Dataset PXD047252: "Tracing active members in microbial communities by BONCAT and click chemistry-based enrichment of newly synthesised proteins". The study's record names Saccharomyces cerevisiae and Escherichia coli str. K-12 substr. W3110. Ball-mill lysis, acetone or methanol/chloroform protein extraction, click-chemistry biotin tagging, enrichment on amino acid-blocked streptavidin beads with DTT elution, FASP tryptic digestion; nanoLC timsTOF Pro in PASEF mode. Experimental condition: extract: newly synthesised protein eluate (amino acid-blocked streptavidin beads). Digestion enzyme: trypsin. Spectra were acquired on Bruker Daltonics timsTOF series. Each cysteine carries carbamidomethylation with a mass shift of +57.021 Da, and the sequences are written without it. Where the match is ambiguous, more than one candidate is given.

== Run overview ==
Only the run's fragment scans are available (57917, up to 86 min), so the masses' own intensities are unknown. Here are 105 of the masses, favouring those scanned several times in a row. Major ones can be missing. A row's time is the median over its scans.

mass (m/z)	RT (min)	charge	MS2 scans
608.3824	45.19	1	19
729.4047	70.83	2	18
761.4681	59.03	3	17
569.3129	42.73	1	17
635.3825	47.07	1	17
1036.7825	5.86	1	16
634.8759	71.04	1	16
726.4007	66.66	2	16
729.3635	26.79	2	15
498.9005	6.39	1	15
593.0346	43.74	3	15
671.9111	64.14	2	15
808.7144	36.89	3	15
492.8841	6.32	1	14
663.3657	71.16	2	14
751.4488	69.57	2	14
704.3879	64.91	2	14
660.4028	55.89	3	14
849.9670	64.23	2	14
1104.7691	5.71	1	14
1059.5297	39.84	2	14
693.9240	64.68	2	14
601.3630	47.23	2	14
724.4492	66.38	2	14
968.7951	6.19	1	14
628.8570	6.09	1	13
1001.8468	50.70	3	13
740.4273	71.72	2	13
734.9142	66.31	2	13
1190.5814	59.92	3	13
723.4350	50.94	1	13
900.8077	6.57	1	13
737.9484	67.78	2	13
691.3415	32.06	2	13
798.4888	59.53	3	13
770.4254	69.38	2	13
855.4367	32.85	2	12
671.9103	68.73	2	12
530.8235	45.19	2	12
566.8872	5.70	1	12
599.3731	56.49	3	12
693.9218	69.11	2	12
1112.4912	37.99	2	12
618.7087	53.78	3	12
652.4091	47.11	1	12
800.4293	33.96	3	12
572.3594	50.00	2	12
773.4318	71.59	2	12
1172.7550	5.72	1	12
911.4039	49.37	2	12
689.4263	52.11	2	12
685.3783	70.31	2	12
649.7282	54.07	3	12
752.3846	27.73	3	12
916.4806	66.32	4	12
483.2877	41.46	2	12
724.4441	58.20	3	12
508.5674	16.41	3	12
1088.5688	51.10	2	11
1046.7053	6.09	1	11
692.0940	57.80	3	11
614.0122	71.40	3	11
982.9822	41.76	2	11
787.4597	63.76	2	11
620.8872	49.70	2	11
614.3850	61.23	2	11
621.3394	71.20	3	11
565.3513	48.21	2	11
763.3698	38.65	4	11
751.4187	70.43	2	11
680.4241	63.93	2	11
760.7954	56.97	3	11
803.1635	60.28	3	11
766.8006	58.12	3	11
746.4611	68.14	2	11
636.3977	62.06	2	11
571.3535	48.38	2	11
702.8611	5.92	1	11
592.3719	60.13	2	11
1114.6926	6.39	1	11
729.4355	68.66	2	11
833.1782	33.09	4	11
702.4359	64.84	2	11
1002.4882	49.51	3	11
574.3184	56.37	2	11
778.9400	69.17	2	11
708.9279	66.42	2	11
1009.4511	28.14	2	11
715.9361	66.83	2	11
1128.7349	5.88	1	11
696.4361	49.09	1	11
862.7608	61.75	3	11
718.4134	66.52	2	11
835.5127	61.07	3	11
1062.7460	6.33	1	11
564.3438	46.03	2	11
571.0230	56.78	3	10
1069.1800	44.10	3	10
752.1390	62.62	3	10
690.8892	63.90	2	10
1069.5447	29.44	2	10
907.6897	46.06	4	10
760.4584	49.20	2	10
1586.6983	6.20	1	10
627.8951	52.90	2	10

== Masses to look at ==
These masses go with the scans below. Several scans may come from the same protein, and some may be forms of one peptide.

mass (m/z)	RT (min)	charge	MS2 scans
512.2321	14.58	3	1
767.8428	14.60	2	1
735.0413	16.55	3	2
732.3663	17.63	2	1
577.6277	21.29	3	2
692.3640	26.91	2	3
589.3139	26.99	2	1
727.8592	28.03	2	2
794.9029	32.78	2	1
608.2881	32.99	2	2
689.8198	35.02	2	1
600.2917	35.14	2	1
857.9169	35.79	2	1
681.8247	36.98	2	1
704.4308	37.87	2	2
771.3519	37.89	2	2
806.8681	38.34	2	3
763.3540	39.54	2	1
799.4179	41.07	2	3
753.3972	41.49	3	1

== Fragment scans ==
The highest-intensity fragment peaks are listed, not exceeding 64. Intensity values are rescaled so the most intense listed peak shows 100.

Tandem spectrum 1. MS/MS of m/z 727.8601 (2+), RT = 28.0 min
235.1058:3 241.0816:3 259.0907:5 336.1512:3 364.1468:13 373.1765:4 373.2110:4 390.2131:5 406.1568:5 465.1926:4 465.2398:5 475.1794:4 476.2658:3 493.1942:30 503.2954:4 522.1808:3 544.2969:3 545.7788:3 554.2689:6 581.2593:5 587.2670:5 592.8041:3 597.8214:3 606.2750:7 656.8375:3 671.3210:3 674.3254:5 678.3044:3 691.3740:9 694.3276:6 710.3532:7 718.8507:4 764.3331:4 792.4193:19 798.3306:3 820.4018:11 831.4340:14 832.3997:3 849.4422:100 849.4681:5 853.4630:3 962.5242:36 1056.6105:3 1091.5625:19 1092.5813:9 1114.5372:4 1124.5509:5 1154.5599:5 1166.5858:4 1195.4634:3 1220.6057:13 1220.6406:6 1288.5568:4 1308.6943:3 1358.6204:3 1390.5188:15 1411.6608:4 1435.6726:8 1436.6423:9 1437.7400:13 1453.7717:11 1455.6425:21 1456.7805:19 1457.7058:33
Candidate peptides:
#1 SFEEIGTSTLQSR: 99%
From: Molybdenum cofactor biosynthesis protein B (moaB, P0AF00)
Assignments:
235.1058 3 b2
241.0816 3 int. EE-H2O
259.0907 5 int. EE
336.1512 3 a3
364.1468 13 b3
373.1765 4 y3-NH3
373.2110 4 ?
390.2131 5 y3
406.1568 5 int. FEE
465.1926 4 ?
465.2398 5 ?
475.1794 4 b4-H2O
476.2658 3 ?
493.1942 30 b4
503.2954 4 y4
522.1808 3 ?
544.2969 3 ?
545.7788 3 ?
554.2689 6 ?
581.2593 5 ?
587.2670 5 ?
592.8041 3 ?
597.8214 3 ?
606.2750 7 b5
656.8375 3 ?
671.3210 3 ?
674.3254 5 ?
678.3044 3 ?
691.3740 9 y6
694.3276 6 ?
710.3532 7 ?
718.8507 4 precursor-H2O++
764.3331 4 b7
792.4193 19 y7
798.3306 3 ?
820.4018 11 ?
831.4340 14 y8-H2O
832.3997 3 y8-NH3
849.4422 100 y8
849.4681 5 ?
853.4630 3 ?
962.5242 36 y9
1056.6105 3 ?
1091.5625 19 y10
1092.5813 9 ?
1114.5372 4 ?
1124.5509 5 ?
1154.5599 5 ?
1166.5858 4 ?
1195.4634 3 ?
1220.6057 13 y11
1220.6406 6 ?
1288.5568 4 ?
1308.6943 3 ?
1358.6204 3 ?
1390.5188 15 ?
1411.6608 4 ?
1435.6726 8 ?
1436.6423 9 ?
1437.7400 13 ?
1453.7717 11 ?
1455.6425 21 ?
1456.7805 19 ?
1457.7058 33 ?

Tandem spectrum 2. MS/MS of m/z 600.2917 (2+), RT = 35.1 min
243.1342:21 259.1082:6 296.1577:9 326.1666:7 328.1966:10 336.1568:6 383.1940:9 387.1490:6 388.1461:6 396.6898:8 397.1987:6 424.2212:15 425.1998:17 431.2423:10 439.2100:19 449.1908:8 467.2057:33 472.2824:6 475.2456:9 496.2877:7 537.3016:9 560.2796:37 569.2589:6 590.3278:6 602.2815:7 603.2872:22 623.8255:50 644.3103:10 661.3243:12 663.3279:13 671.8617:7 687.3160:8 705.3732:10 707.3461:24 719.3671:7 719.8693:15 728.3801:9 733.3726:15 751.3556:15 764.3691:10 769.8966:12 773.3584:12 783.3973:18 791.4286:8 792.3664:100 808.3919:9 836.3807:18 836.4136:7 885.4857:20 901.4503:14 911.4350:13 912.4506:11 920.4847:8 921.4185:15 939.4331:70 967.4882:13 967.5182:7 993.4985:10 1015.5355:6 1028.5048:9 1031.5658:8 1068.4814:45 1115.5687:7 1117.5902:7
Candidate peptides:
#1 MTPHPVEFEL: 99%
From: Glutamine synthetase (glnA, P0A9C7)
Assignments:
243.1342 21 y2-H2O
259.1082 6 ?
296.1577 9 ?
326.1666 7 ?
328.1966 10 ?
336.1568 6 ?
383.1940 9 ?
387.1490 6 ?
388.1461 6 ?
396.6898 8 b7++
397.1987 6 ?
424.2212 15 ?
425.1998 17 ?
431.2423 10 int. PHPV
439.2100 19 a4
449.1908 8 b4-H2O
467.2057 33 b4
472.2824 6 ?
475.2456 9 y8-H2O++
496.2877 7 ?
537.3016 9 ?
560.2796 37 int. PHPVE
569.2589 6 ?
590.3278 6 ?
602.2815 7 int. PVEFE
603.2872 22 ?
623.8255 50 ?
644.3103 10 ?
661.3243 12 ?
663.3279 13 b6
671.8617 7 ?
687.3160 8 ?
705.3732 10 ?
707.3461 24 int. PHPVEF
719.3671 7 ?
719.8693 15 ?
728.3801 9 ?
733.3726 15 y6
751.3556 15 ?
764.3691 10 a7
769.8966 12 ?
773.3584 12 ?
783.3973 18 ?
791.4286 8 ?
792.3664 100 b7
808.3919 9 ?
836.3807 18 ?
836.4136 7 ?
885.4857 20 ?
901.4503 14 ?
911.4350 13 ?
912.4506 11 ?
920.4847 8 ?
921.4185 15 b8-H2O
939.4331 70 b8
967.4882 13 y8
967.5182 7 ?
993.4985 10 ?
1015.5355 6 ?
1028.5048 9 ?
1031.5658 8 ?
1068.4814 45 b9
1115.5687 7 ?
1117.5902 7 ?

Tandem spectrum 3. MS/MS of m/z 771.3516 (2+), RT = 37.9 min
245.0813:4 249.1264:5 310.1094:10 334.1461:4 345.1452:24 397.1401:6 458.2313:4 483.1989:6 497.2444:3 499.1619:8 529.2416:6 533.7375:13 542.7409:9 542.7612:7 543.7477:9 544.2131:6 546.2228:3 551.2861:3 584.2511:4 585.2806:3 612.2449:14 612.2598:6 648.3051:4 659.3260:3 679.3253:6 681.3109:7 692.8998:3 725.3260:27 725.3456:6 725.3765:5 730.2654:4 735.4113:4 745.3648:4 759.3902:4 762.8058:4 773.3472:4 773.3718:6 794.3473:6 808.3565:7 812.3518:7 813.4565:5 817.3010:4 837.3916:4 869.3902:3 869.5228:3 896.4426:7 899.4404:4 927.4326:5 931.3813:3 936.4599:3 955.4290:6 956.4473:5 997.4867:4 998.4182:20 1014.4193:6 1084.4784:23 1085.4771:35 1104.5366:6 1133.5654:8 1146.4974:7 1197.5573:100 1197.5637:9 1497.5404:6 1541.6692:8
Candidate peptides:
#1 M[Oxidation]TPHPVEFELYY: 99%
From: Glutamine synthetase (glnA, P0A9C7)
Assignments:
245.0813 4 ?
249.1264 5 ?
310.1094 10 ?
334.1461 4 ?
345.1452 24 y2
397.1401 6 ?
458.2313 4 y3
483.1989 6 b4
497.2444 3 ?
499.1619 8 ?
529.2416 6 ?
533.7375 13 b9-H2O++
542.7409 9 b9++
542.7612 7 ?
543.7477 9 ?
544.2131 6 ?
546.2228 3 ?
551.2861 3 ?
584.2511 4 ?
585.2806 3 ?
612.2449 14 ?
612.2598 6 ?
648.3051 4 ?
659.3260 3 ?
679.3253 6 b6
681.3109 7 ?
692.8998 3 ?
725.3260 27 ?
725.3456 6 ?
725.3765 5 ?
730.2654 4 ?
735.4113 4 ?
745.3648 4 ?
759.3902 4 ?
762.8058 4 ?
773.3472 4 ?
773.3718 6 ?
794.3473 6 ?
808.3565 7 b7
812.3518 7 ?
813.4565 5 ?
817.3010 4 ?
837.3916 4 ?
869.3902 3 ?
869.5228 3 ?
896.4426 7 ?
899.4404 4 ?
927.4326 5 ?
931.3813 3 ?
936.4599 3 ?
955.4290 6 b8
956.4473 5 ?
997.4867 4 ?
998.4182 20 ?
1014.4193 6 ?
1084.4784 23 b9
1085.4771 35 ?
1104.5366 6 ?
1133.5654 8 b10-CH4SO
1146.4974 7 ?
1197.5573 100 ?
1197.5637 9 b10
1497.5404 6 ?
1541.6692 8 ?

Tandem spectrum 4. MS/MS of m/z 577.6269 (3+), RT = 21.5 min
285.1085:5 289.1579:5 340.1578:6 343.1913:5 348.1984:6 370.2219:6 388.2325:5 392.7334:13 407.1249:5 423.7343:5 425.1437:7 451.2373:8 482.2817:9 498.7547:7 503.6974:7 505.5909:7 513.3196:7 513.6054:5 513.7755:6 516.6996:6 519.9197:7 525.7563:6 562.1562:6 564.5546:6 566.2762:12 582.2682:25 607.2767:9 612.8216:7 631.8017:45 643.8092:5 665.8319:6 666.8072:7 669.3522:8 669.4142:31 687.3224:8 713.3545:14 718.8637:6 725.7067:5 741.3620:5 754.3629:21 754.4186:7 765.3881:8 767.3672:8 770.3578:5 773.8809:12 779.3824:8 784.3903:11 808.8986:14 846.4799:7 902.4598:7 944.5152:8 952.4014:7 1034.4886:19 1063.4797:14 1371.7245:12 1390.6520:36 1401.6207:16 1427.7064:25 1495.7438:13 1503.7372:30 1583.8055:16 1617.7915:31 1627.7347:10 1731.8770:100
Candidate peptides:
#1 LNLQVEDETRTQER: 99%
From: HTH-type transcriptional regulator ArgP (argP, P0A8S3)
Assignments:
285.1085 5 ?
289.1579 5 ?
340.1578 6 ?
343.1913 5 ?
348.1984 6 ?
370.2219 6 ?
388.2325 5 ?
392.7334 13 ?
407.1249 5 ?
423.7343 5 ?
425.1437 7 ?
451.2373 8 ?
482.2817 9 ?
498.7547 7 ?
503.6974 7 ?
505.5909 7 ?
513.3196 7 ?
513.6054 5 ?
513.7755 6 ?
516.6996 6 ?
519.9197 7 ?
525.7563 6 ?
562.1562 6 ?
564.5546 6 ?
566.2762 12 ?
582.2682 25 y9++
607.2767 9 ?
612.8216 7 ?
631.8017 45 y10++
643.8092 5 ?
665.8319 6 ?
666.8072 7 ?
669.3522 8 ?
669.4142 31 ?
687.3224 8 y11-NH3++
713.3545 14 ?
718.8637 6 ?
725.7067 5 ?
741.3620 5 ?
754.3629 21 ?
754.4186 7 ?
765.3881 8 ?
767.3672 8 ?
770.3578 5 b13-NH3++
773.8809 12 ?
779.3824 8 ?
784.3903 11 ?
808.8986 14 ?
846.4799 7 ?
902.4598 7 ?
944.5152 8 ?
952.4014 7 ?
1034.4886 19 y8
1063.4797 14 ?
1371.7245 12 ?
1390.6520 36 y11
1401.6207 16 ?
1427.7064 25 b12
1495.7438 13 ?
1503.7372 30 y12
1583.8055 16 ?
1617.7915 31 y13
1627.7347 10 ?
1731.8770 100 ?

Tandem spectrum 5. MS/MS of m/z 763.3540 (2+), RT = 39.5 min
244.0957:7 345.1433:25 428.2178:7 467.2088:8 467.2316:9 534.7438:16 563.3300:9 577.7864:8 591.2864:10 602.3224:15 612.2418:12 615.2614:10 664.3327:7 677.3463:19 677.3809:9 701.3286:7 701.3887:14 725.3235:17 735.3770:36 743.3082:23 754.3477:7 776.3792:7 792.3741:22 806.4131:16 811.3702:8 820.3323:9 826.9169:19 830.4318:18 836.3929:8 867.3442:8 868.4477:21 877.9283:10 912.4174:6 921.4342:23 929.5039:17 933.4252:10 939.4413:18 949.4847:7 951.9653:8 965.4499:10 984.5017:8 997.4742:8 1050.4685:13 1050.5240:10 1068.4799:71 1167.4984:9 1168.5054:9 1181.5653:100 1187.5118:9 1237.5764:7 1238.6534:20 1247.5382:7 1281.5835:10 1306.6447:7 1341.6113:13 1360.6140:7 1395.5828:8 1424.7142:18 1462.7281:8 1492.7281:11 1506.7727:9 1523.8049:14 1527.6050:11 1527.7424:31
Compared with scan 3, this peptide measures about 16.00 Da lighter. Shared peaks include that scan's y2. Shifted by that mass, divided by the ion's charge: that scan's b4 to 467.2088, b7 to 792.3741, b8 to 939.4413, b9 to 1068.4799, b9++ to 534.7438.
Candidate peptides:
#1 MTPHPVEFELYY: 75%
From: Glutamine synthetase (glnA, P0A9C7), if the peptide is right
Assignments:
244.0957 7 ?
345.1433 25 y2
428.2178 7 ?
467.2088 8 b4
467.2316 9 ?
534.7438 16 b9++
563.3300 9 ?
577.7864 8 ?
591.2864 10 b10++
602.3224 15 ?
612.2418 12 ?
615.2614 10 ?
664.3327 7 ?
677.3463 19 ?
677.3809 9 ?
701.3286 7 ?
701.3887 14 ?
725.3235 17 ?
735.3770 36 ?
743.3082 23 ?
754.3477 7 precursor-H2O++
776.3792 7 ?
792.3741 22 b7
806.4131 16 ?
811.3702 8 ?
820.3323 9 ?
826.9169 19 ?
830.4318 18 ?
836.3929 8 ?
867.3442 8 ?
868.4477 21 ?
877.9283 10 ?
912.4174 6 ?
921.4342 23 b8-H2O
929.5039 17 ?
933.4252 10 ?
939.4413 18 b8
949.4847 7 ?
951.9653 8 ?
965.4499 10 ?
984.5017 8 ?
997.4742 8 ?
1050.4685 13 b9-H2O
1050.5240 10 ?
1068.4799 71 b9
1167.4984 9 ?
1168.5054 9 ?
1181.5653 100 b10
1187.5118 9 ?
1237.5764 7 ?
1238.6534 20 ?
1247.5382 7 ?
1281.5835 10 ?
1306.6447 7 ?
1341.6113 13 ?
1360.6140 7 ?
1395.5828 8 ?
1424.7142 18 ?
1462.7281 8 ?
1492.7281 11 ?
1506.7727 9 ?
1523.8049 14 ?
1527.6050 11 ?
1527.7424 31 ?

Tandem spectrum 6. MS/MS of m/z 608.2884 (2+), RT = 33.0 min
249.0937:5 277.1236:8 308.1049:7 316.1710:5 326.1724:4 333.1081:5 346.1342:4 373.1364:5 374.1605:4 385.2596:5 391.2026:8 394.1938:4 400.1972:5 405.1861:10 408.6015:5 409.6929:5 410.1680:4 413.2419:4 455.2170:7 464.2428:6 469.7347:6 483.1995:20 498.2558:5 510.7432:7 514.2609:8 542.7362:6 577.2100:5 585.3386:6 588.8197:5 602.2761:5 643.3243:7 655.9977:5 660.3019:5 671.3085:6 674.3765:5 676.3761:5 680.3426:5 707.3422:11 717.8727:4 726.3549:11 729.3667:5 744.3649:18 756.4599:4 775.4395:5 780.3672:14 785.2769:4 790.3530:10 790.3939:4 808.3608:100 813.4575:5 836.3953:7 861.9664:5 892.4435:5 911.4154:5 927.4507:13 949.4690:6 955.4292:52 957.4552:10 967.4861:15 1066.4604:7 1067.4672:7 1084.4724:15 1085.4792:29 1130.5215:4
Against scan 2, the neutral mass is about 15.99 Da heavier. The peaks in common include that scan's y8. Moved by the same mass: that scan's b4 to 483.1995, b7 to 808.3608, b8 to 955.4292, b9 to 1084.4724.
Candidate peptides:
#1 M[Oxidation]TPHPVEFEL: 99%
From: Glutamine synthetase (glnA, P0A9C7)
Assignments:
249.0937 5 ?
277.1236 8 ?
308.1049 7 ?
316.1710 5 ?
326.1724 4 ?
333.1081 5 ?
346.1342 4 ?
373.1364 5 ?
374.1605 4 ?
385.2596 5 ?
391.2026 8 ?
394.1938 4 ?
400.1972 5 ?
405.1861 10 ?
408.6015 5 ?
409.6929 5 ?
410.1680 4 ?
413.2419 4 ?
455.2170 7 ?
464.2428 6 ?
469.7347 6 ?
483.1995 20 b4
498.2558 5 ?
510.7432 7 ?
514.2609 8 ?
542.7362 6 b9++
577.2100 5 ?
585.3386 6 ?
588.8197 5 ?
602.2761 5 int. PVEFE
643.3243 7 ?
655.9977 5 ?
660.3019 5 ?
671.3085 6 ?
674.3765 5 ?
676.3761 5 ?
680.3426 5 ?
707.3422 11 ?
717.8727 4 ?
726.3549 11 ?
729.3667 5 ?
744.3649 18 b7-CH4SO
756.4599 4 ?
775.4395 5 ?
780.3672 14 a7
785.2769 4 ?
790.3530 10 b7-H2O
790.3939 4 ?
808.3608 100 b7
813.4575 5 ?
836.3953 7 ?
861.9664 5 ?
892.4435 5 ?
911.4154 5 ?
927.4507 13 ?
949.4690 6 y8-H2O
955.4292 52 b8
957.4552 10 ?
967.4861 15 y8
1066.4604 7 b9-H2O
1067.4672 7 b9-H2O isotope
1084.4724 15 b9
1085.4792 29 ?
1130.5215 4 ?

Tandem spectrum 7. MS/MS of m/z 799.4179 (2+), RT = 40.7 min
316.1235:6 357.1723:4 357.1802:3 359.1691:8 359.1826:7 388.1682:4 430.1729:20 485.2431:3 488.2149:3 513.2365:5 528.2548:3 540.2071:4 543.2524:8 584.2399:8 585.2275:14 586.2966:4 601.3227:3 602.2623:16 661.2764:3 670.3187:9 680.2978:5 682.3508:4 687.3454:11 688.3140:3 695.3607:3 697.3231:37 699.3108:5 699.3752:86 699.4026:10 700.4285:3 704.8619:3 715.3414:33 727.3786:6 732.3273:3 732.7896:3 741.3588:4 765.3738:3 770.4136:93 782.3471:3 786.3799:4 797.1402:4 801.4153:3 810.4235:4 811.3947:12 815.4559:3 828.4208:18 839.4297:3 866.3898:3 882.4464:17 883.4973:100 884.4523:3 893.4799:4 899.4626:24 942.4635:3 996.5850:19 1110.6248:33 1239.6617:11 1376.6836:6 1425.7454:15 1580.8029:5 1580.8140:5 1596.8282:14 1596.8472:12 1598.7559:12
Candidate peptides:
#1 TAWENIIAPQLDAR: 99%
From: Molybdenum cofactor biosynthesis protein B (moaB, P0AF00)
Assignments:
316.1235 6 ?
357.1723 4 ?
357.1802 3 ?
359.1691 8 b3
359.1826 7 ?
388.1682 4 ?
430.1729 20 int. WEN
485.2431 3 ?
488.2149 3 b4
513.2365 5 ?
528.2548 3 ?
540.2071 4 ?
543.2524 8 int. WENI
584.2399 8 b5-H2O
585.2275 14 b5-NH3
586.2966 4 ?
601.3227 3 ?
602.2623 16 b5
661.2764 3 ?
670.3187 9 ?
680.2978 5 ?
682.3508 4 y6-NH3
687.3454 11 a6
688.3140 3 ?
695.3607 3 ?
697.3231 37 b6-H2O
699.3108 5 ?
699.3752 86 y6
699.4026 10 ?
700.4285 3 ?
704.8619 3 y12-NH3++
715.3414 33 b6
727.3786 6 ?
732.3273 3 ?
732.7896 3 ?
741.3588 4 ?
765.3738 3 ?
770.4136 93 y7
782.3471 3 ?
786.3799 4 ?
797.1402 4 ?
801.4153 3 ?
810.4235 4 b7-H2O
811.3947 12 b7-NH3
815.4559 3 ?
828.4208 18 b7
839.4297 3 ?
866.3898 3 ?
882.4464 17 b8-NH3
883.4973 100 y8
884.4523 3 ?
893.4799 4 ?
899.4626 24 b8
942.4635 3 ?
996.5850 19 y9
1110.6248 33 y10
1239.6617 11 y11
1376.6836 6 ?
1425.7454 15 y12
1580.8029 5 ?
1580.8140 5 ?
1596.8282 14 ?
1596.8472 12 ?
1598.7559 12 ?

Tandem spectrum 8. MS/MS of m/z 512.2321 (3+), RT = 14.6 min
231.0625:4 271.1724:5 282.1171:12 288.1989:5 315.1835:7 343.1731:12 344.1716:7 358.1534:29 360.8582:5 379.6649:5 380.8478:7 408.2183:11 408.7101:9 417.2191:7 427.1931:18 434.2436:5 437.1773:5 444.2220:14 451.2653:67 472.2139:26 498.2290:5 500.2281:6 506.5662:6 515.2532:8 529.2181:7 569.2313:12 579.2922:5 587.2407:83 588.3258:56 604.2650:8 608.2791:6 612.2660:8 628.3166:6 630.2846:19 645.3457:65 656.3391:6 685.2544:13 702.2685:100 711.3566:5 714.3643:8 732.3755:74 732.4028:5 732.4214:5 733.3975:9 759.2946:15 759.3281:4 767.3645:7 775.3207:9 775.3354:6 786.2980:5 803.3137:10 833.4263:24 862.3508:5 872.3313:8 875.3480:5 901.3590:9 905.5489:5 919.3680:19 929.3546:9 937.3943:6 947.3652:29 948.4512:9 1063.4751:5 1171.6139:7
Candidate peptides:
#1 RGEEDDTSGHYLR: 99%
From: Molybdenum cofactor biosynthesis protein B (moaB, P0AF00)
Assignments:
231.0625 4 int. DD
271.1724 5 y2-NH3
282.1171 12 int. SGH
288.1989 5 y2
315.1835 7 ?
343.1731 12 b3
344.1716 7 ?
358.1534 29 ?
360.8582 5 ?
379.6649 5 ?
380.8478 7 ?
408.2183 11 ?
408.7101 9 ?
417.2191 7 y7++
427.1931 18 ?
434.2436 5 y3-NH3
437.1773 5 ?
444.2220 14 a4
451.2653 67 y3
472.2139 26 b4
498.2290 5 ?
500.2281 6 ?
506.5662 6 ?
515.2532 8 ?
529.2181 7 ?
569.2313 12 b5-H2O
579.2922 5 ?
587.2407 83 b5
588.3258 56 y4
604.2650 8 ?
608.2791 6 ?
612.2660 8 ?
628.3166 6 y5-NH3
630.2846 19 ?
645.3457 65 y5
656.3391 6 ?
685.2544 13 ?
702.2685 100 b6
711.3566 5 ?
714.3643 8 y6-H2O
732.3755 74 y6
732.4028 5 ?
732.4214 5 ?
733.3975 9 ?
759.2946 15 ?
759.3281 4 ?
767.3645 7 ?
775.3207 9 a7
775.3354 6 ?
786.2980 5 b7-NH3
803.3137 10 b7
833.4263 24 y7
862.3508 5 ?
872.3313 8 b8-H2O
875.3480 5 ?
901.3590 9 ?
905.5489 5 ?
919.3680 19 a9
929.3546 9 b9-H2O
937.3943 6 ?
947.3652 29 b9
948.4512 9 y8
1063.4751 5 y9
1171.6139 7 ?

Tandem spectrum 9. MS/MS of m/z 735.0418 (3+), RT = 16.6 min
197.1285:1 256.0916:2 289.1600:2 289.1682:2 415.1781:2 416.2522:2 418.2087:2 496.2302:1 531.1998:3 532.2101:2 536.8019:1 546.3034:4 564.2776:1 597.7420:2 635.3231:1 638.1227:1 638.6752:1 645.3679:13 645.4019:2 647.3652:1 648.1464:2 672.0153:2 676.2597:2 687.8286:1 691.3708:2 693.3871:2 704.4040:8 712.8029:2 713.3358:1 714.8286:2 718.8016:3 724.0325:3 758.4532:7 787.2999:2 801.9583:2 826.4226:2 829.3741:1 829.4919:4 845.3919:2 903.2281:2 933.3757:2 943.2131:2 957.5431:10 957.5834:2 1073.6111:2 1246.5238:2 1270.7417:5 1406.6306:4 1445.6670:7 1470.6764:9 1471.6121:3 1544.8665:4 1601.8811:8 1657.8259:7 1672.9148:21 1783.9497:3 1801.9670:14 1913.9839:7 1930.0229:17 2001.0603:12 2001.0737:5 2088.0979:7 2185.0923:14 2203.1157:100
Candidate peptides:
#1 DSAQEAGHHVVDKAIVKENR: 99%
From: Molybdenum cofactor biosynthesis protein B (moaB, P0AF00)
Assignments:
197.1285 1 ?
256.0916 2 b3-H2O
289.1600 2 y2
289.1682 2 ?
415.1781 2 ?
416.2522 2 ?
418.2087 2 y3
496.2302 1 ?
531.1998 3 b5
532.2101 2 ?
536.8019 1 y9++
546.3034 4 y4
564.2776 1 ?
597.7420 2 ?
635.3231 1 ?
638.1227 1 ?
638.6752 1 ?
645.3679 13 y5
645.4019 2 ?
647.3652 1 ?
648.1464 2 ?
672.0153 2 ?
676.2597 2 ?
687.8286 1 b13++
691.3708 2 ?
693.3871 2 ?
704.4040 8 y12++
712.8029 2 ?
713.3358 1 ?
714.8286 2 b14-NH3++
718.8016 3 ?
724.0325 3 ?
758.4532 7 y6
787.2999 2 ?
801.9583 2 ?
826.4226 2 ?
829.3741 1 ?
829.4919 4 y7
845.3919 2 ?
903.2281 2 ?
933.3757 2 b9
943.2131 2 ?
957.5431 10 ?
957.5834 2 y8
1073.6111 2 ?
1246.5238 2 b12
1270.7417 5 y11
1406.6306 4 ?
1445.6670 7 b14
1470.6764 9 ?
1471.6121 3 ?
1544.8665 4 y13
1601.8811 8 y14
1657.8259 7 b16
1672.9148 21 y15
1783.9497 3 y16-H2O
1801.9670 14 y16
1913.9839 7 ?
1930.0229 17 y17
2001.0603 12 y18
2001.0737 5 ?
2088.0979 7 y19
2185.0923 14 ?
2203.1157 100 precursor

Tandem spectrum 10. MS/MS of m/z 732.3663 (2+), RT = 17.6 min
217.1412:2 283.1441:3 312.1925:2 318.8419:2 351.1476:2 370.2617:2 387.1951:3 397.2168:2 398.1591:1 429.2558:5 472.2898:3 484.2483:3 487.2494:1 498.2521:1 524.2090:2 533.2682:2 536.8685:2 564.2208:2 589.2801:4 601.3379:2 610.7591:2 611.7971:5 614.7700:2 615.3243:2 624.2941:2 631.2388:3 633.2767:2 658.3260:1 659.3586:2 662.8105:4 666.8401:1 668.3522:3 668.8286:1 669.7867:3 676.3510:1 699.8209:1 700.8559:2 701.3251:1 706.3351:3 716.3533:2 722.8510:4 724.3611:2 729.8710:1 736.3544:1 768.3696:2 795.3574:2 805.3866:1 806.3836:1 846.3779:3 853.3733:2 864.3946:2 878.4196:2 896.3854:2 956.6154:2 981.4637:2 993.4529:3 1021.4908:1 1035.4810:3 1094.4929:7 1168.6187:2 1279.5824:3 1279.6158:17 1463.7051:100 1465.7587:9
Candidate peptides:
#1 AIGKTEQFCPNAK: 99%
From: Acetolactate synthase isozyme 1 large subunit (ilvB, P08142)
Assignments:
217.1412 2 ?
283.1441 3 ?
312.1925 2 ?
318.8419 2 ?
351.1476 2 ?
370.2617 2 ?
387.1951 3 ?
397.2168 2 ?
398.1591 1 ?
429.2558 5 ?
472.2898 3 ?
484.2483 3 ?
487.2494 1 ?
498.2521 1 ?
524.2090 2 ?
533.2682 2 ?
536.8685 2 ?
564.2208 2 ?
589.2801 4 y5
601.3379 2 ?
610.7591 2 ?
611.7971 5 y10++
614.7700 2 ?
615.3243 2 ?
624.2941 2 ?
631.2388 3 ?
633.2767 2 ?
658.3260 1 ?
659.3586 2 ?
662.8105 4 ?
666.8401 1 ?
668.3522 3 ?
668.8286 1 ?
669.7867 3 ?
676.3510 1 ?
699.8209 1 ?
700.8559 2 ?
701.3251 1 ?
706.3351 3 ?
716.3533 2 ?
722.8510 4 ?
724.3611 2 ?
729.8710 1 ?
736.3544 1 y6
768.3696 2 ?
795.3574 2 ?
805.3866 1 ?
806.3836 1 ?
846.3779 3 ?
853.3733 2 ?
864.3946 2 y7
878.4196 2 ?
896.3854 2 ?
956.6154 2 ?
981.4637 2 ?
993.4529 3 y8
1021.4908 1 ?
1035.4810 3 b9
1094.4929 7 y9
1168.6187 2 ?
1279.5824 3 ?
1279.6158 17 y11
1463.7051 100 ?
1465.7587 9 ?

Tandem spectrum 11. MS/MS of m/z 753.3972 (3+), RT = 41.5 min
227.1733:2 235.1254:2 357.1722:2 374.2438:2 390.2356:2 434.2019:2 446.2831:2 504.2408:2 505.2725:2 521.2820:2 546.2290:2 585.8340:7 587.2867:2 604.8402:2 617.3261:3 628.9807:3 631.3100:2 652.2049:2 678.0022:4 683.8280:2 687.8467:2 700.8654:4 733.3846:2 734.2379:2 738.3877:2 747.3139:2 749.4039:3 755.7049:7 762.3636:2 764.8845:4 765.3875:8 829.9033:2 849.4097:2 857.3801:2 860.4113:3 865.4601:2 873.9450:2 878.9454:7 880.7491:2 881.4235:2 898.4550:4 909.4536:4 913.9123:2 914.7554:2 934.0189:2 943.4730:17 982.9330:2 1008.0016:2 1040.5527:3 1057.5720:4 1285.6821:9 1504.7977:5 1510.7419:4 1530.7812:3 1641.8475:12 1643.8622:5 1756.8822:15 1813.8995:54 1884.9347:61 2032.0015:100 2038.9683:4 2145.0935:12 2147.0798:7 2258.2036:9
Candidate peptides:
#1 ILFAGDLQDDLPARLDTAASR: 99%
From: Ribosomal RNA small subunit methyltransferase C (rsmC, Q8X510)
Assignments:
227.1733 2 b2
235.1254 2 ?
357.1722 2 ?
374.2438 2 b3
390.2356 2 ?
434.2019 2 ?
446.2831 2 ?
504.2408 2 ?
505.2725 2 y5
521.2820 2 ?
546.2290 2 ?
585.8340 7 y11++
587.2867 2 ?
604.8402 2 ?
617.3261 3 b6
628.9807 3 y18+++
631.3100 2 ?
652.2049 2 ?
678.0022 4 y19+++
683.8280 2 ?
687.8467 2 ?
700.8654 4 y13++
733.3846 2 y7
734.2379 2 ?
738.3877 2 ?
747.3139 2 ?
749.4039 3 ?
755.7049 7 ?
762.3636 2 ?
764.8845 4 y14++
765.3875 8 ?
829.9033 2 ?
849.4097 2 ?
857.3801 2 ?
860.4113 3 ?
865.4601 2 ?
873.9450 2 ?
878.9454 7 y16++
880.7491 2 ?
881.4235 2 ?
898.4550 4 y17-H2O++
909.4536 4 ?
913.9123 2 ?
914.7554 2 ?
934.0189 2 ?
943.4730 17 ?
982.9330 2 ?
1008.0016 2 y19-NH3++
1040.5527 3 y10-NH3
1057.5720 4 y10
1285.6821 9 y12
1504.7977 5 ?
1510.7419 4 y14-H2O
1530.7812 3 ?
1641.8475 12 y15
1643.8622 5 ?
1756.8822 15 y16
1813.8995 54 y17
1884.9347 61 y18
2032.0015 100 y19
2038.9683 4 ?
2145.0935 12 y20
2147.0798 7 ?
2258.2036 9 ?

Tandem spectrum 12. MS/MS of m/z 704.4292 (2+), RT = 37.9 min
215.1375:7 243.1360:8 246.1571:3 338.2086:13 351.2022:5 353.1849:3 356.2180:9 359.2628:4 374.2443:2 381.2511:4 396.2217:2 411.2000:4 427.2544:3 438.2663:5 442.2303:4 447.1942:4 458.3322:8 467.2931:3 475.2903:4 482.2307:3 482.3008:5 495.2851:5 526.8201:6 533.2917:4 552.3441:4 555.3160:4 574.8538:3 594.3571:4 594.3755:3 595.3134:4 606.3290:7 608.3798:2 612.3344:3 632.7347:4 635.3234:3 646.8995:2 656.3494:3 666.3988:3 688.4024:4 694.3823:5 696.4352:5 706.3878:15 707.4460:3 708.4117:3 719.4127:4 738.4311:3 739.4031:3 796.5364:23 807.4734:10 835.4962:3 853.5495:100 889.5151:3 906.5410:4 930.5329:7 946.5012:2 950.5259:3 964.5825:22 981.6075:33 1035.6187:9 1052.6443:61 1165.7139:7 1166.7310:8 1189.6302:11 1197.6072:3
Candidate peptides:
#1 ELIAQGPQIVLVK: 99%
From: Pyridoxal kinase PdxY (pdxY, Q8X649)
Assignments:
215.1375 7 a2
243.1360 8 b2
246.1571 3 ?
338.2086 13 b3-H2O
351.2022 5 ?
353.1849 3 ?
356.2180 9 b3
359.2628 4 y3
374.2443 2 ?
381.2511 4 ?
396.2217 2 int. GPQI
411.2000 4 int. QGPQ
427.2544 3 b4
438.2663 5 ?
442.2303 4 ?
447.1942 4 ?
458.3322 8 y4
467.2931 3 ?
475.2903 4 ?
482.2307 3 ?
482.3008 5 ?
495.2851 5 ?
526.8201 6 y10++
533.2917 4 ?
552.3441 4 ?
555.3160 4 b5
574.8538 3 y11-NH3++
594.3571 4 ?
594.3755 3 ?
595.3134 4 b6-NH3
606.3290 7 ?
608.3798 2 ?
612.3344 3 b6
632.7347 4 ?
635.3234 3 ?
646.8995 2 ?
656.3494 3 ?
666.3988 3 ?
688.4024 4 ?
694.3823 5 ?
696.4352 5 ?
706.3878 15 ?
707.4460 3 ?
708.4117 3 ?
719.4127 4 ?
738.4311 3 ?
739.4031 3 ?
796.5364 23 y7
807.4734 10 ?
835.4962 3 ?
853.5495 100 y8
889.5151 3 ?
906.5410 4 ?
930.5329 7 ?
946.5012 2 ?
950.5259 3 b9
964.5825 22 y9-NH3
981.6075 33 y9
1035.6187 9 y10-NH3
1052.6443 61 y10
1165.7139 7 y11
1166.7310 8 ?
1189.6302 11 ?
1197.6072 3 ?

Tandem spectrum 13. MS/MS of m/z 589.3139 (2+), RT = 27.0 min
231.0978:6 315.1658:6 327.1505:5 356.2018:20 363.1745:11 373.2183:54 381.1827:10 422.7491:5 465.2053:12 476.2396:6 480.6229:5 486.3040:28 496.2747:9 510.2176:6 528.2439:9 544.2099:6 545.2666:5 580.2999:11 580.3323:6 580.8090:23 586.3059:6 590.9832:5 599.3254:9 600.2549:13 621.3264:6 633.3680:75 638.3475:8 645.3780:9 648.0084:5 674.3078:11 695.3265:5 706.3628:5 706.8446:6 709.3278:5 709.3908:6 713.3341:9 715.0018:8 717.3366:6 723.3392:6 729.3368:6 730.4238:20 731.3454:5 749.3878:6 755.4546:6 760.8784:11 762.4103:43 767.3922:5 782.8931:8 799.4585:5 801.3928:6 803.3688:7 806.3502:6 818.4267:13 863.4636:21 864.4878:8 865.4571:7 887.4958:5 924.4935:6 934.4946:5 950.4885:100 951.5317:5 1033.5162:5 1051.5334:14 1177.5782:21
Candidate peptides:
#1 QVSTEFIPTR: 99%
From: Molybdenum cofactor biosynthesis protein B (moaB, P0AF00)
Assignments:
231.0978 6 int. TE
315.1658 6 b3
327.1505 5 ?
356.2018 20 ?
363.1745 11 ?
373.2183 54 y3
381.1827 10 ?
422.7491 5 ?
465.2053 12 ?
476.2396 6 ?
480.6229 5 ?
486.3040 28 y4
496.2747 9 ?
510.2176 6 ?
528.2439 9 ?
544.2099 6 ?
545.2666 5 b5
580.2999 11 precursor-H2O++
580.3323 6 ?
580.8090 23 precursor-NH3++
586.3059 6 ?
590.9832 5 ?
599.3254 9 ?
600.2549 13 ?
621.3264 6 ?
633.3680 75 y5
638.3475 8 ?
645.3780 9 ?
648.0084 5 ?
674.3078 11 b6-H2O
695.3265 5 ?
706.3628 5 ?
706.8446 6 ?
709.3278 5 ?
709.3908 6 ?
713.3341 9 ?
715.0018 8 ?
717.3366 6 ?
723.3392 6 ?
729.3368 6 ?
730.4238 20 ?
731.3454 5 ?
749.3878 6 ?
755.4546 6 ?
760.8784 11 ?
762.4103 43 y6
767.3922 5 ?
782.8931 8 ?
799.4585 5 ?
801.3928 6 ?
803.3688 7 ?
806.3502 6 ?
818.4267 13 ?
863.4636 21 y7
864.4878 8 ?
865.4571 7 ?
887.4958 5 ?
924.4935 6 ?
934.4946 5 ?
950.4885 100 y8
951.5317 5 ?
1033.5162 5 ?
1051.5334 14 ?
1177.5782 21 ?

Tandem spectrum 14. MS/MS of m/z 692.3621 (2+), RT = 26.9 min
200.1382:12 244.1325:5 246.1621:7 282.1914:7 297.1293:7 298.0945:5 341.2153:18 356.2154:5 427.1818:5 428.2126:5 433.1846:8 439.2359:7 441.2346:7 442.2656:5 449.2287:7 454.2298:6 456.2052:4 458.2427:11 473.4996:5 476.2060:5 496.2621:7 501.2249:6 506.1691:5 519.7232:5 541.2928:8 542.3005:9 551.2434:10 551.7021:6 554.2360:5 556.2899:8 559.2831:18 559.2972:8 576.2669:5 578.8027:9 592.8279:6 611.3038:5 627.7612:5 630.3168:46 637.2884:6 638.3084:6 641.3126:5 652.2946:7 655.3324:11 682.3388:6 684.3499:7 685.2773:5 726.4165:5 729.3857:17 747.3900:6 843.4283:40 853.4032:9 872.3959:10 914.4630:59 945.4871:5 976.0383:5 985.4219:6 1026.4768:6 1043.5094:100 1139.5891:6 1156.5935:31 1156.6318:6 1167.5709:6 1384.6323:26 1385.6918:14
Candidate peptides:
#1 NIIEANVATPDAR: 99%
From: 6,7-dimethyl-8-ribityllumazine synthase (ribH, P61717)
Assignments:
200.1382 12 a2
244.1325 5 ?
246.1621 7 ?
282.1914 7 ?
297.1293 7 ?
298.0945 5 ?
341.2153 18 b3
356.2154 5 int. IIE
427.1818 5 ?
428.2126 5 int. IEAN
433.1846 8 ?
439.2359 7 ?
441.2346 7 ?
442.2656 5 ?
449.2287 7 y9-NH3++
454.2298 6 ?
456.2052 4 ?
458.2427 11 y4
473.4996 5 ?
476.2060 5 ?
496.2621 7 ?
501.2249 6 ?
506.1691 5 ?
519.7232 5 ?
541.2928 8 b5
542.3005 9 ?
551.2434 10 ?
551.7021 6 ?
554.2360 5 ?
556.2899 8 ?
559.2831 18 y5
559.2972 8 ?
576.2669 5 ?
578.8027 9 y11++
592.8279 6 ?
611.3038 5 ?
627.7612 5 ?
630.3168 46 y6
637.2884 6 ?
638.3084 6 b6-NH3
641.3126 5 ?
652.2946 7 ?
655.3324 11 b6
682.3388 6 ?
684.3499 7 ?
685.2773 5 ?
726.4165 5 ?
729.3857 17 y7
747.3900 6 ?
843.4283 40 y8
853.4032 9 ?
872.3959 10 ?
914.4630 59 y9
945.4871 5 ?
976.0383 5 ?
985.4219 6 ?
1026.4768 6 y10-NH3
1043.5094 100 y10
1139.5891 6 ?
1156.5935 31 y11
1156.6318 6 ?
1167.5709 6 ?
1384.6323 26 ?
1385.6918 14 ?

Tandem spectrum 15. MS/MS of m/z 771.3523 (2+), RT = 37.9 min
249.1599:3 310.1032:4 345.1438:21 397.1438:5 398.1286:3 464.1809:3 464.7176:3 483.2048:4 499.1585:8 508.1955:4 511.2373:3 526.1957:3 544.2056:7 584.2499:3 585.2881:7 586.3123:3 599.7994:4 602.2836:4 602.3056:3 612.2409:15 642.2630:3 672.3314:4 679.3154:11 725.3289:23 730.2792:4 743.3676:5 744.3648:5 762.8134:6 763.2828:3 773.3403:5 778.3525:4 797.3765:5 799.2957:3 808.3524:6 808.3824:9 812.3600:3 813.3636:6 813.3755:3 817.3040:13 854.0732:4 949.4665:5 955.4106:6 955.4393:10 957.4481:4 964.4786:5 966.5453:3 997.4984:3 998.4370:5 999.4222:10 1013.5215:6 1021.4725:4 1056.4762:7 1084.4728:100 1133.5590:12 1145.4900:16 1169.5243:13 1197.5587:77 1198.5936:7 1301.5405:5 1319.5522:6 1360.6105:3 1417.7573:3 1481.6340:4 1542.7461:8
The same precursor as scan 3 and at about the same time. The peaks in common include that scan's b4, b6, b7, b8, b9, b10 and y2.
Candidate peptides:
#1 M[Oxidation]TPHPVEFELYY: 98%
From: Glutamine synthetase (glnA, P0A9C7)
Assignments:
249.1599 3 ?
310.1032 4 ?
345.1438 21 y2
397.1438 5 ?
398.1286 3 ?
464.1809 3 ?
464.7176 3 ?
483.2048 4 b4
499.1585 8 ?
508.1955 4 ?
511.2373 3 ?
526.1957 3 ?
544.2056 7 ?
584.2499 3 ?
585.2881 7 ?
586.3123 3 ?
599.7994 4 ?
602.2836 4 int. PVEFE
602.3056 3 ?
612.2409 15 ?
642.2630 3 ?
672.3314 4 ?
679.3154 11 b6
725.3289 23 ?
730.2792 4 ?
743.3676 5 ?
744.3648 5 b7-CH4SO
762.8134 6 ?
763.2828 3 ?
773.3403 5 ?
778.3525 4 ?
797.3765 5 ?
799.2957 3 ?
808.3524 6 b7
808.3824 9 ?
812.3600 3 ?
813.3636 6 ?
813.3755 3 ?
817.3040 13 ?
854.0732 4 ?
949.4665 5 ?
955.4106 6 ?
955.4393 10 b8
957.4481 4 ?
964.4786 5 ?
966.5453 3 ?
997.4984 3 ?
998.4370 5 ?
999.4222 10 ?
1013.5215 6 ?
1021.4725 4 ?
1056.4762 7 a9
1084.4728 100 b9
1133.5590 12 b10-CH4SO
1145.4900 16 ?
1169.5243 13 ?
1197.5587 77 b10
1198.5936 7 ?
1301.5405 5 ?
1319.5522 6 ?
1360.6105 3 b11
1417.7573 3 ?
1481.6340 4 ?
1542.7461 8 ?

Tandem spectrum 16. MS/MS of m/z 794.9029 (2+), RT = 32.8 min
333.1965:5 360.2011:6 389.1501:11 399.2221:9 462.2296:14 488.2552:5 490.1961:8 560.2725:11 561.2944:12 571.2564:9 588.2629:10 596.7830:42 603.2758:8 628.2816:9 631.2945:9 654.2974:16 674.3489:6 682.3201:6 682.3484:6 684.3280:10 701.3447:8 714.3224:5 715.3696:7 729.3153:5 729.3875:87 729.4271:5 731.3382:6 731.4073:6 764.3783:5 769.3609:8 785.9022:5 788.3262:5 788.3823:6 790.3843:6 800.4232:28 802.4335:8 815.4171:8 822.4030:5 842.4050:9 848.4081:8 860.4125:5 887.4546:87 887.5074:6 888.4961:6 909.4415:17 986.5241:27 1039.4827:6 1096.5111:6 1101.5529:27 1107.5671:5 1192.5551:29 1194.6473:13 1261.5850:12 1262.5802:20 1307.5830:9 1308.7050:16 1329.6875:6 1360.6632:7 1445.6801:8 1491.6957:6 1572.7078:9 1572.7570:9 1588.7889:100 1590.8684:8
Candidate peptides:
#1 LTLCDVSAPAVEASR: 99%
From: Ribosomal RNA small subunit methyltransferase C (rsmC, Q8X510)
Assignments:
333.1965 5 ?
360.2011 6 ?
389.1501 11 int. LCD
399.2221 9 ?
462.2296 14 y4
488.2552 5 b4
490.1961 8 int. TLCD
560.2725 11 ?
561.2944 12 y5
571.2564 9 ?
588.2629 10 ?
596.7830 42 ?
603.2758 8 b5
628.2816 9 ?
631.2945 9 y12++
654.2974 16 ?
674.3489 6 ?
682.3201 6 ?
682.3484 6 ?
684.3280 10 ?
701.3447 8 ?
714.3224 5 ?
715.3696 7 ?
729.3153 5 ?
729.3875 87 y7
729.4271 5 ?
731.3382 6 ?
731.4073 6 ?
764.3783 5 ?
769.3609 8 ?
785.9022 5 precursor-H2O++
788.3262 5 ?
788.3823 6 ?
790.3843 6 ?
800.4232 28 y8
802.4335 8 ?
815.4171 8 ?
822.4030 5 ?
842.4050 9 b8-H2O
848.4081 8 ?
860.4125 5 b8
887.4546 87 y9
887.5074 6 ?
888.4961 6 ?
909.4415 17 ?
986.5241 27 y10
1039.4827 6 ?
1096.5111 6 ?
1101.5529 27 y11
1107.5671 5 ?
1192.5551 29 ?
1194.6473 13 ?
1261.5850 12 y12
1262.5802 20 ?
1307.5830 9 ?
1308.7050 16 ?
1329.6875 6 ?
1360.6632 7 ?
1445.6801 8 ?
1491.6957 6 ?
1572.7078 9 ?
1572.7570 9 ?
1588.7889 100 precursor
1590.8684 8 ?
Likely also present: GLIDPGESVYEAANR, 2+, precursor 795.89. Ions: 360.2011 = y3; 399.2221 = b4; 822.4030 = y7; 909.4415 = y8; 1192.5551 = y11; 1307.5830 = y12

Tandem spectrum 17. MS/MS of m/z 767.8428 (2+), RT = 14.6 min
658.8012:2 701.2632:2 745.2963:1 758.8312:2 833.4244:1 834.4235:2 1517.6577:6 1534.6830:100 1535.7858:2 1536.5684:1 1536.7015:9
Candidate peptides:
#1 RGEEDDTSGHYLR: 60%
From: Molybdenum cofactor biosynthesis protein B (moaB, P0AF00), if the peptide is right
Assignments:
658.8012 2 ?
701.2632 2 ?
745.2963 1 ?
758.8312 2 precursor-H2O++
833.4244 1 y7
834.4235 2 ?
1517.6577 6 ?
1534.6830 100 precursor
1535.7858 2 ?
1536.5684 1 ?
1536.7015 9 ?

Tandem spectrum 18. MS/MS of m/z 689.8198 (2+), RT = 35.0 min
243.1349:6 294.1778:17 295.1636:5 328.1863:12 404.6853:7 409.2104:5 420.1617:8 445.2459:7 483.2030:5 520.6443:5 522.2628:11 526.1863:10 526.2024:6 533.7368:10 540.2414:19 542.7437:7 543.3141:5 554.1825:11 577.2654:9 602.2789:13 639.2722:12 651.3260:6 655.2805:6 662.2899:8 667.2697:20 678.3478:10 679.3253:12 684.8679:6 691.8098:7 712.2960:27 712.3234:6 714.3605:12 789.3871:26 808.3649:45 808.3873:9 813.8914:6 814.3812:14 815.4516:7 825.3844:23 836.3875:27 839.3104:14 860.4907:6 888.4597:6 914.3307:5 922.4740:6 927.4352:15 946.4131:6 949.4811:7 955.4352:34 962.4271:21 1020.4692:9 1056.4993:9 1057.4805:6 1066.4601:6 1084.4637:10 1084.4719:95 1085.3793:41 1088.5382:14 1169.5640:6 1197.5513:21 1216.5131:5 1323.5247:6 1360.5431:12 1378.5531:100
Compared with scan 6, the neutral mass is about 163.06 Da heavier. Shared peaks include scan 6's b4, b7, b8, b9 and b9++.
Candidate peptides:
#1 M[Oxidation]TPHPVEFELY: 98%
From: Glutamine synthetase (glnA, P0A9C7)
Assignments:
243.1349 6 ?
294.1778 17 ?
295.1636 5 y2
328.1863 12 ?
404.6853 7 b7++
409.2104 5 ?
420.1617 8 ?
445.2459 7 ?
483.2030 5 b4
520.6443 5 ?
522.2628 11 ?
526.1863 10 ?
526.2024 6 ?
533.7368 10 b9-H2O++
540.2414 19 ?
542.7437 7 b9++
543.3141 5 ?
554.1825 11 ?
577.2654 9 ?
602.2789 13 int. PVEFE
639.2722 12 ?
651.3260 6 a6
655.2805 6 ?
662.2899 8 ?
667.2697 20 ?
678.3478 10 ?
679.3253 12 b6
684.8679 6 ?
691.8098 7 ?
712.2960 27 ?
712.3234 6 ?
714.3605 12 ?
789.3871 26 ?
808.3649 45 b7
808.3873 9 ?
813.8914 6 ?
814.3812 14 ?
815.4516 7 ?
825.3844 23 ?
836.3875 27 ?
839.3104 14 ?
860.4907 6 ?
888.4597 6 ?
914.3307 5 ?
922.4740 6 ?
927.4352 15 a8
946.4131 6 ?
949.4811 7 ?
955.4352 34 b8
962.4271 21 ?
1020.4692 9 ?
1056.4993 9 ?
1057.4805 6 ?
1066.4601 6 b9-H2O
1084.4637 10 ?
1084.4719 95 b9
1085.3793 41 ?
1088.5382 14 ?
1169.5640 6 a10
1197.5513 21 b10
1216.5131 5 ?
1323.5247 6 ?
1360.5431 12 ?
1378.5531 100 ?

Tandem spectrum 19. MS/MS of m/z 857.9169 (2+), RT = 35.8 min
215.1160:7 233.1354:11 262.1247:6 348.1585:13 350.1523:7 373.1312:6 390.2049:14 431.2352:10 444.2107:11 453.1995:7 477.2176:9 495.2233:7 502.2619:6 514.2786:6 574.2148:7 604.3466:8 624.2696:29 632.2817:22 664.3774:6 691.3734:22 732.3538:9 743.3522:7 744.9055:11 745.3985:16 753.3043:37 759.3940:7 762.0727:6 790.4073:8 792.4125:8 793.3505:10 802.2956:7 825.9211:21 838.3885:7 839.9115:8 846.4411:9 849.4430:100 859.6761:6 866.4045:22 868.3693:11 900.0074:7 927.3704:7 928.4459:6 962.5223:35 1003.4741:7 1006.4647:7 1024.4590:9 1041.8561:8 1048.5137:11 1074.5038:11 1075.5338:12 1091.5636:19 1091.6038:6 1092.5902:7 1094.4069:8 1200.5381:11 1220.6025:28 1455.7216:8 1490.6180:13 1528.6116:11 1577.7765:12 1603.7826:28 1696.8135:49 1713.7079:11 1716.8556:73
Against scan 1, this peptide measures about 260.11 Da heavier. Recurring here: scan 1's y3, y6, y7, y8, y9, y10 and y11. Moved by the same mass: that scan's b2 to 495.2233 (b4 here), b3 to 624.2696 (b5 here), b4 to 753.3043 (b6 here), b5 to 866.4045 (b7 here), b7 to 1024.4590 (b9 here).
Candidate peptides:
#1 M[Oxidation]LSFEEIGTSTLQSR: 99%
From: Molybdenum cofactor biosynthesis protein B (moaB, P0AF00)
Assignments:
215.1160 7 ?
233.1354 11 a2
262.1247 6 ?
348.1585 13 b3
350.1523 7 ?
373.1312 6 ?
390.2049 14 y3
431.2352 10 ?
444.2107 11 ?
453.1995 7 ?
477.2176 9 b4-H2O
495.2233 7 b4
502.2619 6 ?
514.2786 6 ?
574.2148 7 ?
604.3466 8 y5
624.2696 29 b5
632.2817 22 ?
664.3774 6 ?
691.3734 22 y6
732.3538 9 ?
743.3522 7 ?
744.9055 11 ?
745.3985 16 ?
753.3043 37 b6
759.3940 7 ?
762.0727 6 ?
790.4073 8 ?
792.4125 8 y7
793.3505 10 ?
802.2956 7 ?
825.9211 21 precursor-CH4SO++
838.3885 7 ?
839.9115 8 ?
846.4411 9 ?
849.4430 100 y8
859.6761 6 ?
866.4045 22 b7
868.3693 11 ?
900.0074 7 ?
927.3704 7 ?
928.4459 6 ?
962.5223 35 y9
1003.4741 7 ?
1006.4647 7 b9-H2O
1024.4590 9 b9
1041.8561 8 ?
1048.5137 11 ?
1074.5038 11 ?
1075.5338 12 ?
1091.5636 19 y10
1091.6038 6 ?
1092.5902 7 ?
1094.4069 8 ?
1200.5381 11 ?
1220.6025 28 y11
1455.7216 8 ?
1490.6180 13 ?
1528.6116 11 ?
1577.7765 12 ?
1603.7826 28 ?
1696.8135 49 ?
1713.7079 11 ?
1716.8556 73 ?

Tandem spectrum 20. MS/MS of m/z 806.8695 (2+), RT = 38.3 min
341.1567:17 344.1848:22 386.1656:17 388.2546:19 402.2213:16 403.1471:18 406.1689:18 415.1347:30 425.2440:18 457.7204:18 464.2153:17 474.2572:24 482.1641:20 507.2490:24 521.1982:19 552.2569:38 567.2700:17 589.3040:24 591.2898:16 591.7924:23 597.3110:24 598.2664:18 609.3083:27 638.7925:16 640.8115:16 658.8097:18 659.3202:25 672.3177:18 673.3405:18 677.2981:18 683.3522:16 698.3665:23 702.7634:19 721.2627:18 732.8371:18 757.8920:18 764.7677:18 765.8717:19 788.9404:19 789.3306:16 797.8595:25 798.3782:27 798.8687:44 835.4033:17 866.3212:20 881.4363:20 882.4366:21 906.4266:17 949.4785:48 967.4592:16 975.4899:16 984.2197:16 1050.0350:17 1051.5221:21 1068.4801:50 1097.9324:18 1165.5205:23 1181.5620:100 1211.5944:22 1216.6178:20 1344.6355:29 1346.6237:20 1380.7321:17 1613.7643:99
Candidate peptides:
#1 MTPHPVEFELYYS: 30%
From: Glutamine synthetase (glnA, P0A9C7), if the peptide is right
Assignments:
341.1567 17 ?
344.1848 22 ?
386.1656 17 ?
388.2546 19 ?
402.2213 16 ?
403.1471 18 ?
406.1689 18 ?
415.1347 30 ?
425.2440 18 ?
457.7204 18 ?
464.2153 17 ?
474.2572 24 ?
482.1641 20 ?
507.2490 24 ?
521.1982 19 ?
552.2569 38 ?
567.2700 17 ?
589.3040 24 ?
591.2898 16 b10++
591.7924 23 b10++ isotope
597.3110 24 ?
598.2664 18 ?
609.3083 27 ?
638.7925 16 ?
640.8115 16 ?
658.8097 18 ?
659.3202 25 ?
672.3177 18 ?
673.3405 18 ?
677.2981 18 ?
683.3522 16 ?
698.3665 23 ?
702.7634 19 ?
721.2627 18 ?
732.8371 18 ?
757.8920 18 ?
764.7677 18 ?
765.8717 19 ?
788.9404 19 ?
789.3306 16 ?
797.8595 25 precursor-H2O++
798.3782 27 ?
798.8687 44 ?
835.4033 17 ?
866.3212 20 ?
881.4363 20 ?
882.4366 21 ?
906.4266 17 ?
949.4785 48 ?
967.4592 16 ?
975.4899 16 ?
984.2197 16 ?
1050.0350 17 ?
1051.5221 21 ?
1068.4801 50 b9
1097.9324 18 ?
1165.5205 23 ?
1181.5620 100 b10
1211.5944 22 ?
1216.6178 20 ?
1344.6355 29 b11
1346.6237 20 ?
1380.7321 17 ?
1613.7643 99 ?

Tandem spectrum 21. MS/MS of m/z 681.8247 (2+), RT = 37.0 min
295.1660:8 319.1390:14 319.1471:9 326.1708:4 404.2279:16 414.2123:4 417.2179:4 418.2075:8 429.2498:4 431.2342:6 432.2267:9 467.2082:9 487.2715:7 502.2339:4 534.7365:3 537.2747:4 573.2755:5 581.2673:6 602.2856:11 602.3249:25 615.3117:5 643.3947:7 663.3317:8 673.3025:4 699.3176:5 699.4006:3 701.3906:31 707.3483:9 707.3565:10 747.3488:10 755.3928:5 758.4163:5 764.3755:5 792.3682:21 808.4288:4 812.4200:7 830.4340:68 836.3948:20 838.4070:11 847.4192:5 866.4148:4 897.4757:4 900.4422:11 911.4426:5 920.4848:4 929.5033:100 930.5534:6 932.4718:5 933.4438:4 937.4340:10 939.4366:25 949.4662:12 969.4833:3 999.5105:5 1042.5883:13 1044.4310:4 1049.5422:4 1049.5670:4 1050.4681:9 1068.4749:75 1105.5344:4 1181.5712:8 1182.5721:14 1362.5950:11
Against scan 18, this peptide measures about 15.99 Da lighter. Shared peaks include that scan's y2. Moved by the same mass: that scan's b4 to 467.2082, b6 to 663.3317, b7 to 792.3682, b8 to 939.4366, b9 to 1068.4749.
Candidate peptides:
#1 MTPHPVEFELY: 99%
From: Glutamine synthetase (glnA, P0A9C7)
Assignments:
295.1660 8 y2
319.1390 14 ?
319.1471 9 ?
326.1708 4 int. PVE
404.2279 16 ?
414.2123 4 ?
417.2179 4 ?
418.2075 8 ?
429.2498 4 ?
431.2342 6 ?
432.2267 9 ?
467.2082 9 b4
487.2715 7 ?
502.2339 4 ?
534.7365 3 b9++
537.2747 4 ?
573.2755 5 ?
581.2673 6 ?
602.2856 11 int. PVEFE
602.3249 25 ?
615.3117 5 ?
643.3947 7 ?
663.3317 8 b6
673.3025 4 precursor-NH3++
699.3176 5 ?
699.4006 3 ?
701.3906 31 ?
707.3483 9 int. PHPVEF
707.3565 10 ?
747.3488 10 ?
755.3928 5 ?
758.4163 5 ?
764.3755 5 a7
792.3682 21 b7
808.4288 4 ?
812.4200 7 ?
830.4340 68 ?
836.3948 20 ?
838.4070 11 ?
847.4192 5 ?
866.4148 4 ?
897.4757 4 ?
900.4422 11 ?
911.4426 5 a8
920.4848 4 ?
929.5033 100 ?
930.5534 6 ?
932.4718 5 ?
933.4438 4 ?
937.4340 10 ?
939.4366 25 b8
949.4662 12 ?
969.4833 3 ?
999.5105 5 ?
1042.5883 13 ?
1044.4310 4 ?
1049.5422 4 ?
1049.5670 4 ?
1050.4681 9 b9-H2O
1068.4749 75 b9
1105.5344 4 ?
1181.5712 8 b10
1182.5721 14 ?
1362.5950 11 ?

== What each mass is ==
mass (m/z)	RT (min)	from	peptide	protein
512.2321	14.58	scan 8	RGEEDDTSGHYLR	moaB
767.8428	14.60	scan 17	RGEEDDTSGHYLR (uncertain)	moaB, if the peptide is right
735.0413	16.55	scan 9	DSAQEAGHHVVDKAIVKENR	moaB
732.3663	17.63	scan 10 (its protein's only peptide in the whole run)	AIGKTEQFCPNAK	ilvB (rests on one peptide)
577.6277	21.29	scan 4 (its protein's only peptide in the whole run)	LNLQVEDETRTQER	argP (rests on one peptide)
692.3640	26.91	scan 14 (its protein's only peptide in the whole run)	NIIEANVATPDAR	ribH (rests on one peptide)
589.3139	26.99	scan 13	QVSTEFIPTR	moaB
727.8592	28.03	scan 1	SFEEIGTSTLQSR	moaB
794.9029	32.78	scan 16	LTLCDVSAPAVEASR	rsmC
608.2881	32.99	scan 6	M[Oxidation]TPHPVEFEL	glnA
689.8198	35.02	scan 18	M[Oxidation]TPHPVEFELY	glnA
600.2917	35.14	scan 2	MTPHPVEFEL	glnA
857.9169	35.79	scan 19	M[Oxidation]LSFEEIGTSTLQSR	moaB
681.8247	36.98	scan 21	MTPHPVEFELY	glnA
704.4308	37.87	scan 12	ELIAQGPQIVLVK	pdxY
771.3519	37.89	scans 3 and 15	M[Oxidation]TPHPVEFELYY	glnA
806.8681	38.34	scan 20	MTPHPVEFELYYS (only a guess)	glnA, if the peptide is right
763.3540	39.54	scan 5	MTPHPVEFELYY (uncertain)	glnA, if the peptide is right
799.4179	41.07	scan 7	TAWENIIAPQLDAR	moaB
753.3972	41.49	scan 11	ILFAGDLQDDLPARLDTAASR	rsmC

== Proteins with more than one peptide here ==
- Scans 1, 7, 8, 9, 13 and 19: 6 peptides of Molybdenum cofactor biosynthesis protein B (moaB, P0AF00). These scans cover residues 3-12, 22-54, 108-122 and 145-158 of its 170 residues. Scan 17 may belong here too.
- Scans 2, 3, 6, 15, 18 and 21: 3 peptides of Glutamine synthetase (glnA, P0A9C7). These scans cover residues 456-467 of its 469 residues. Scans 5 and 20 may belong here too.
- Scans 11 and 16: 2 peptides of Ribosomal RNA small subunit methyltransferase C (rsmC, Q8X510). These scans cover residues 23-43 and 223-237 of its 343 residues.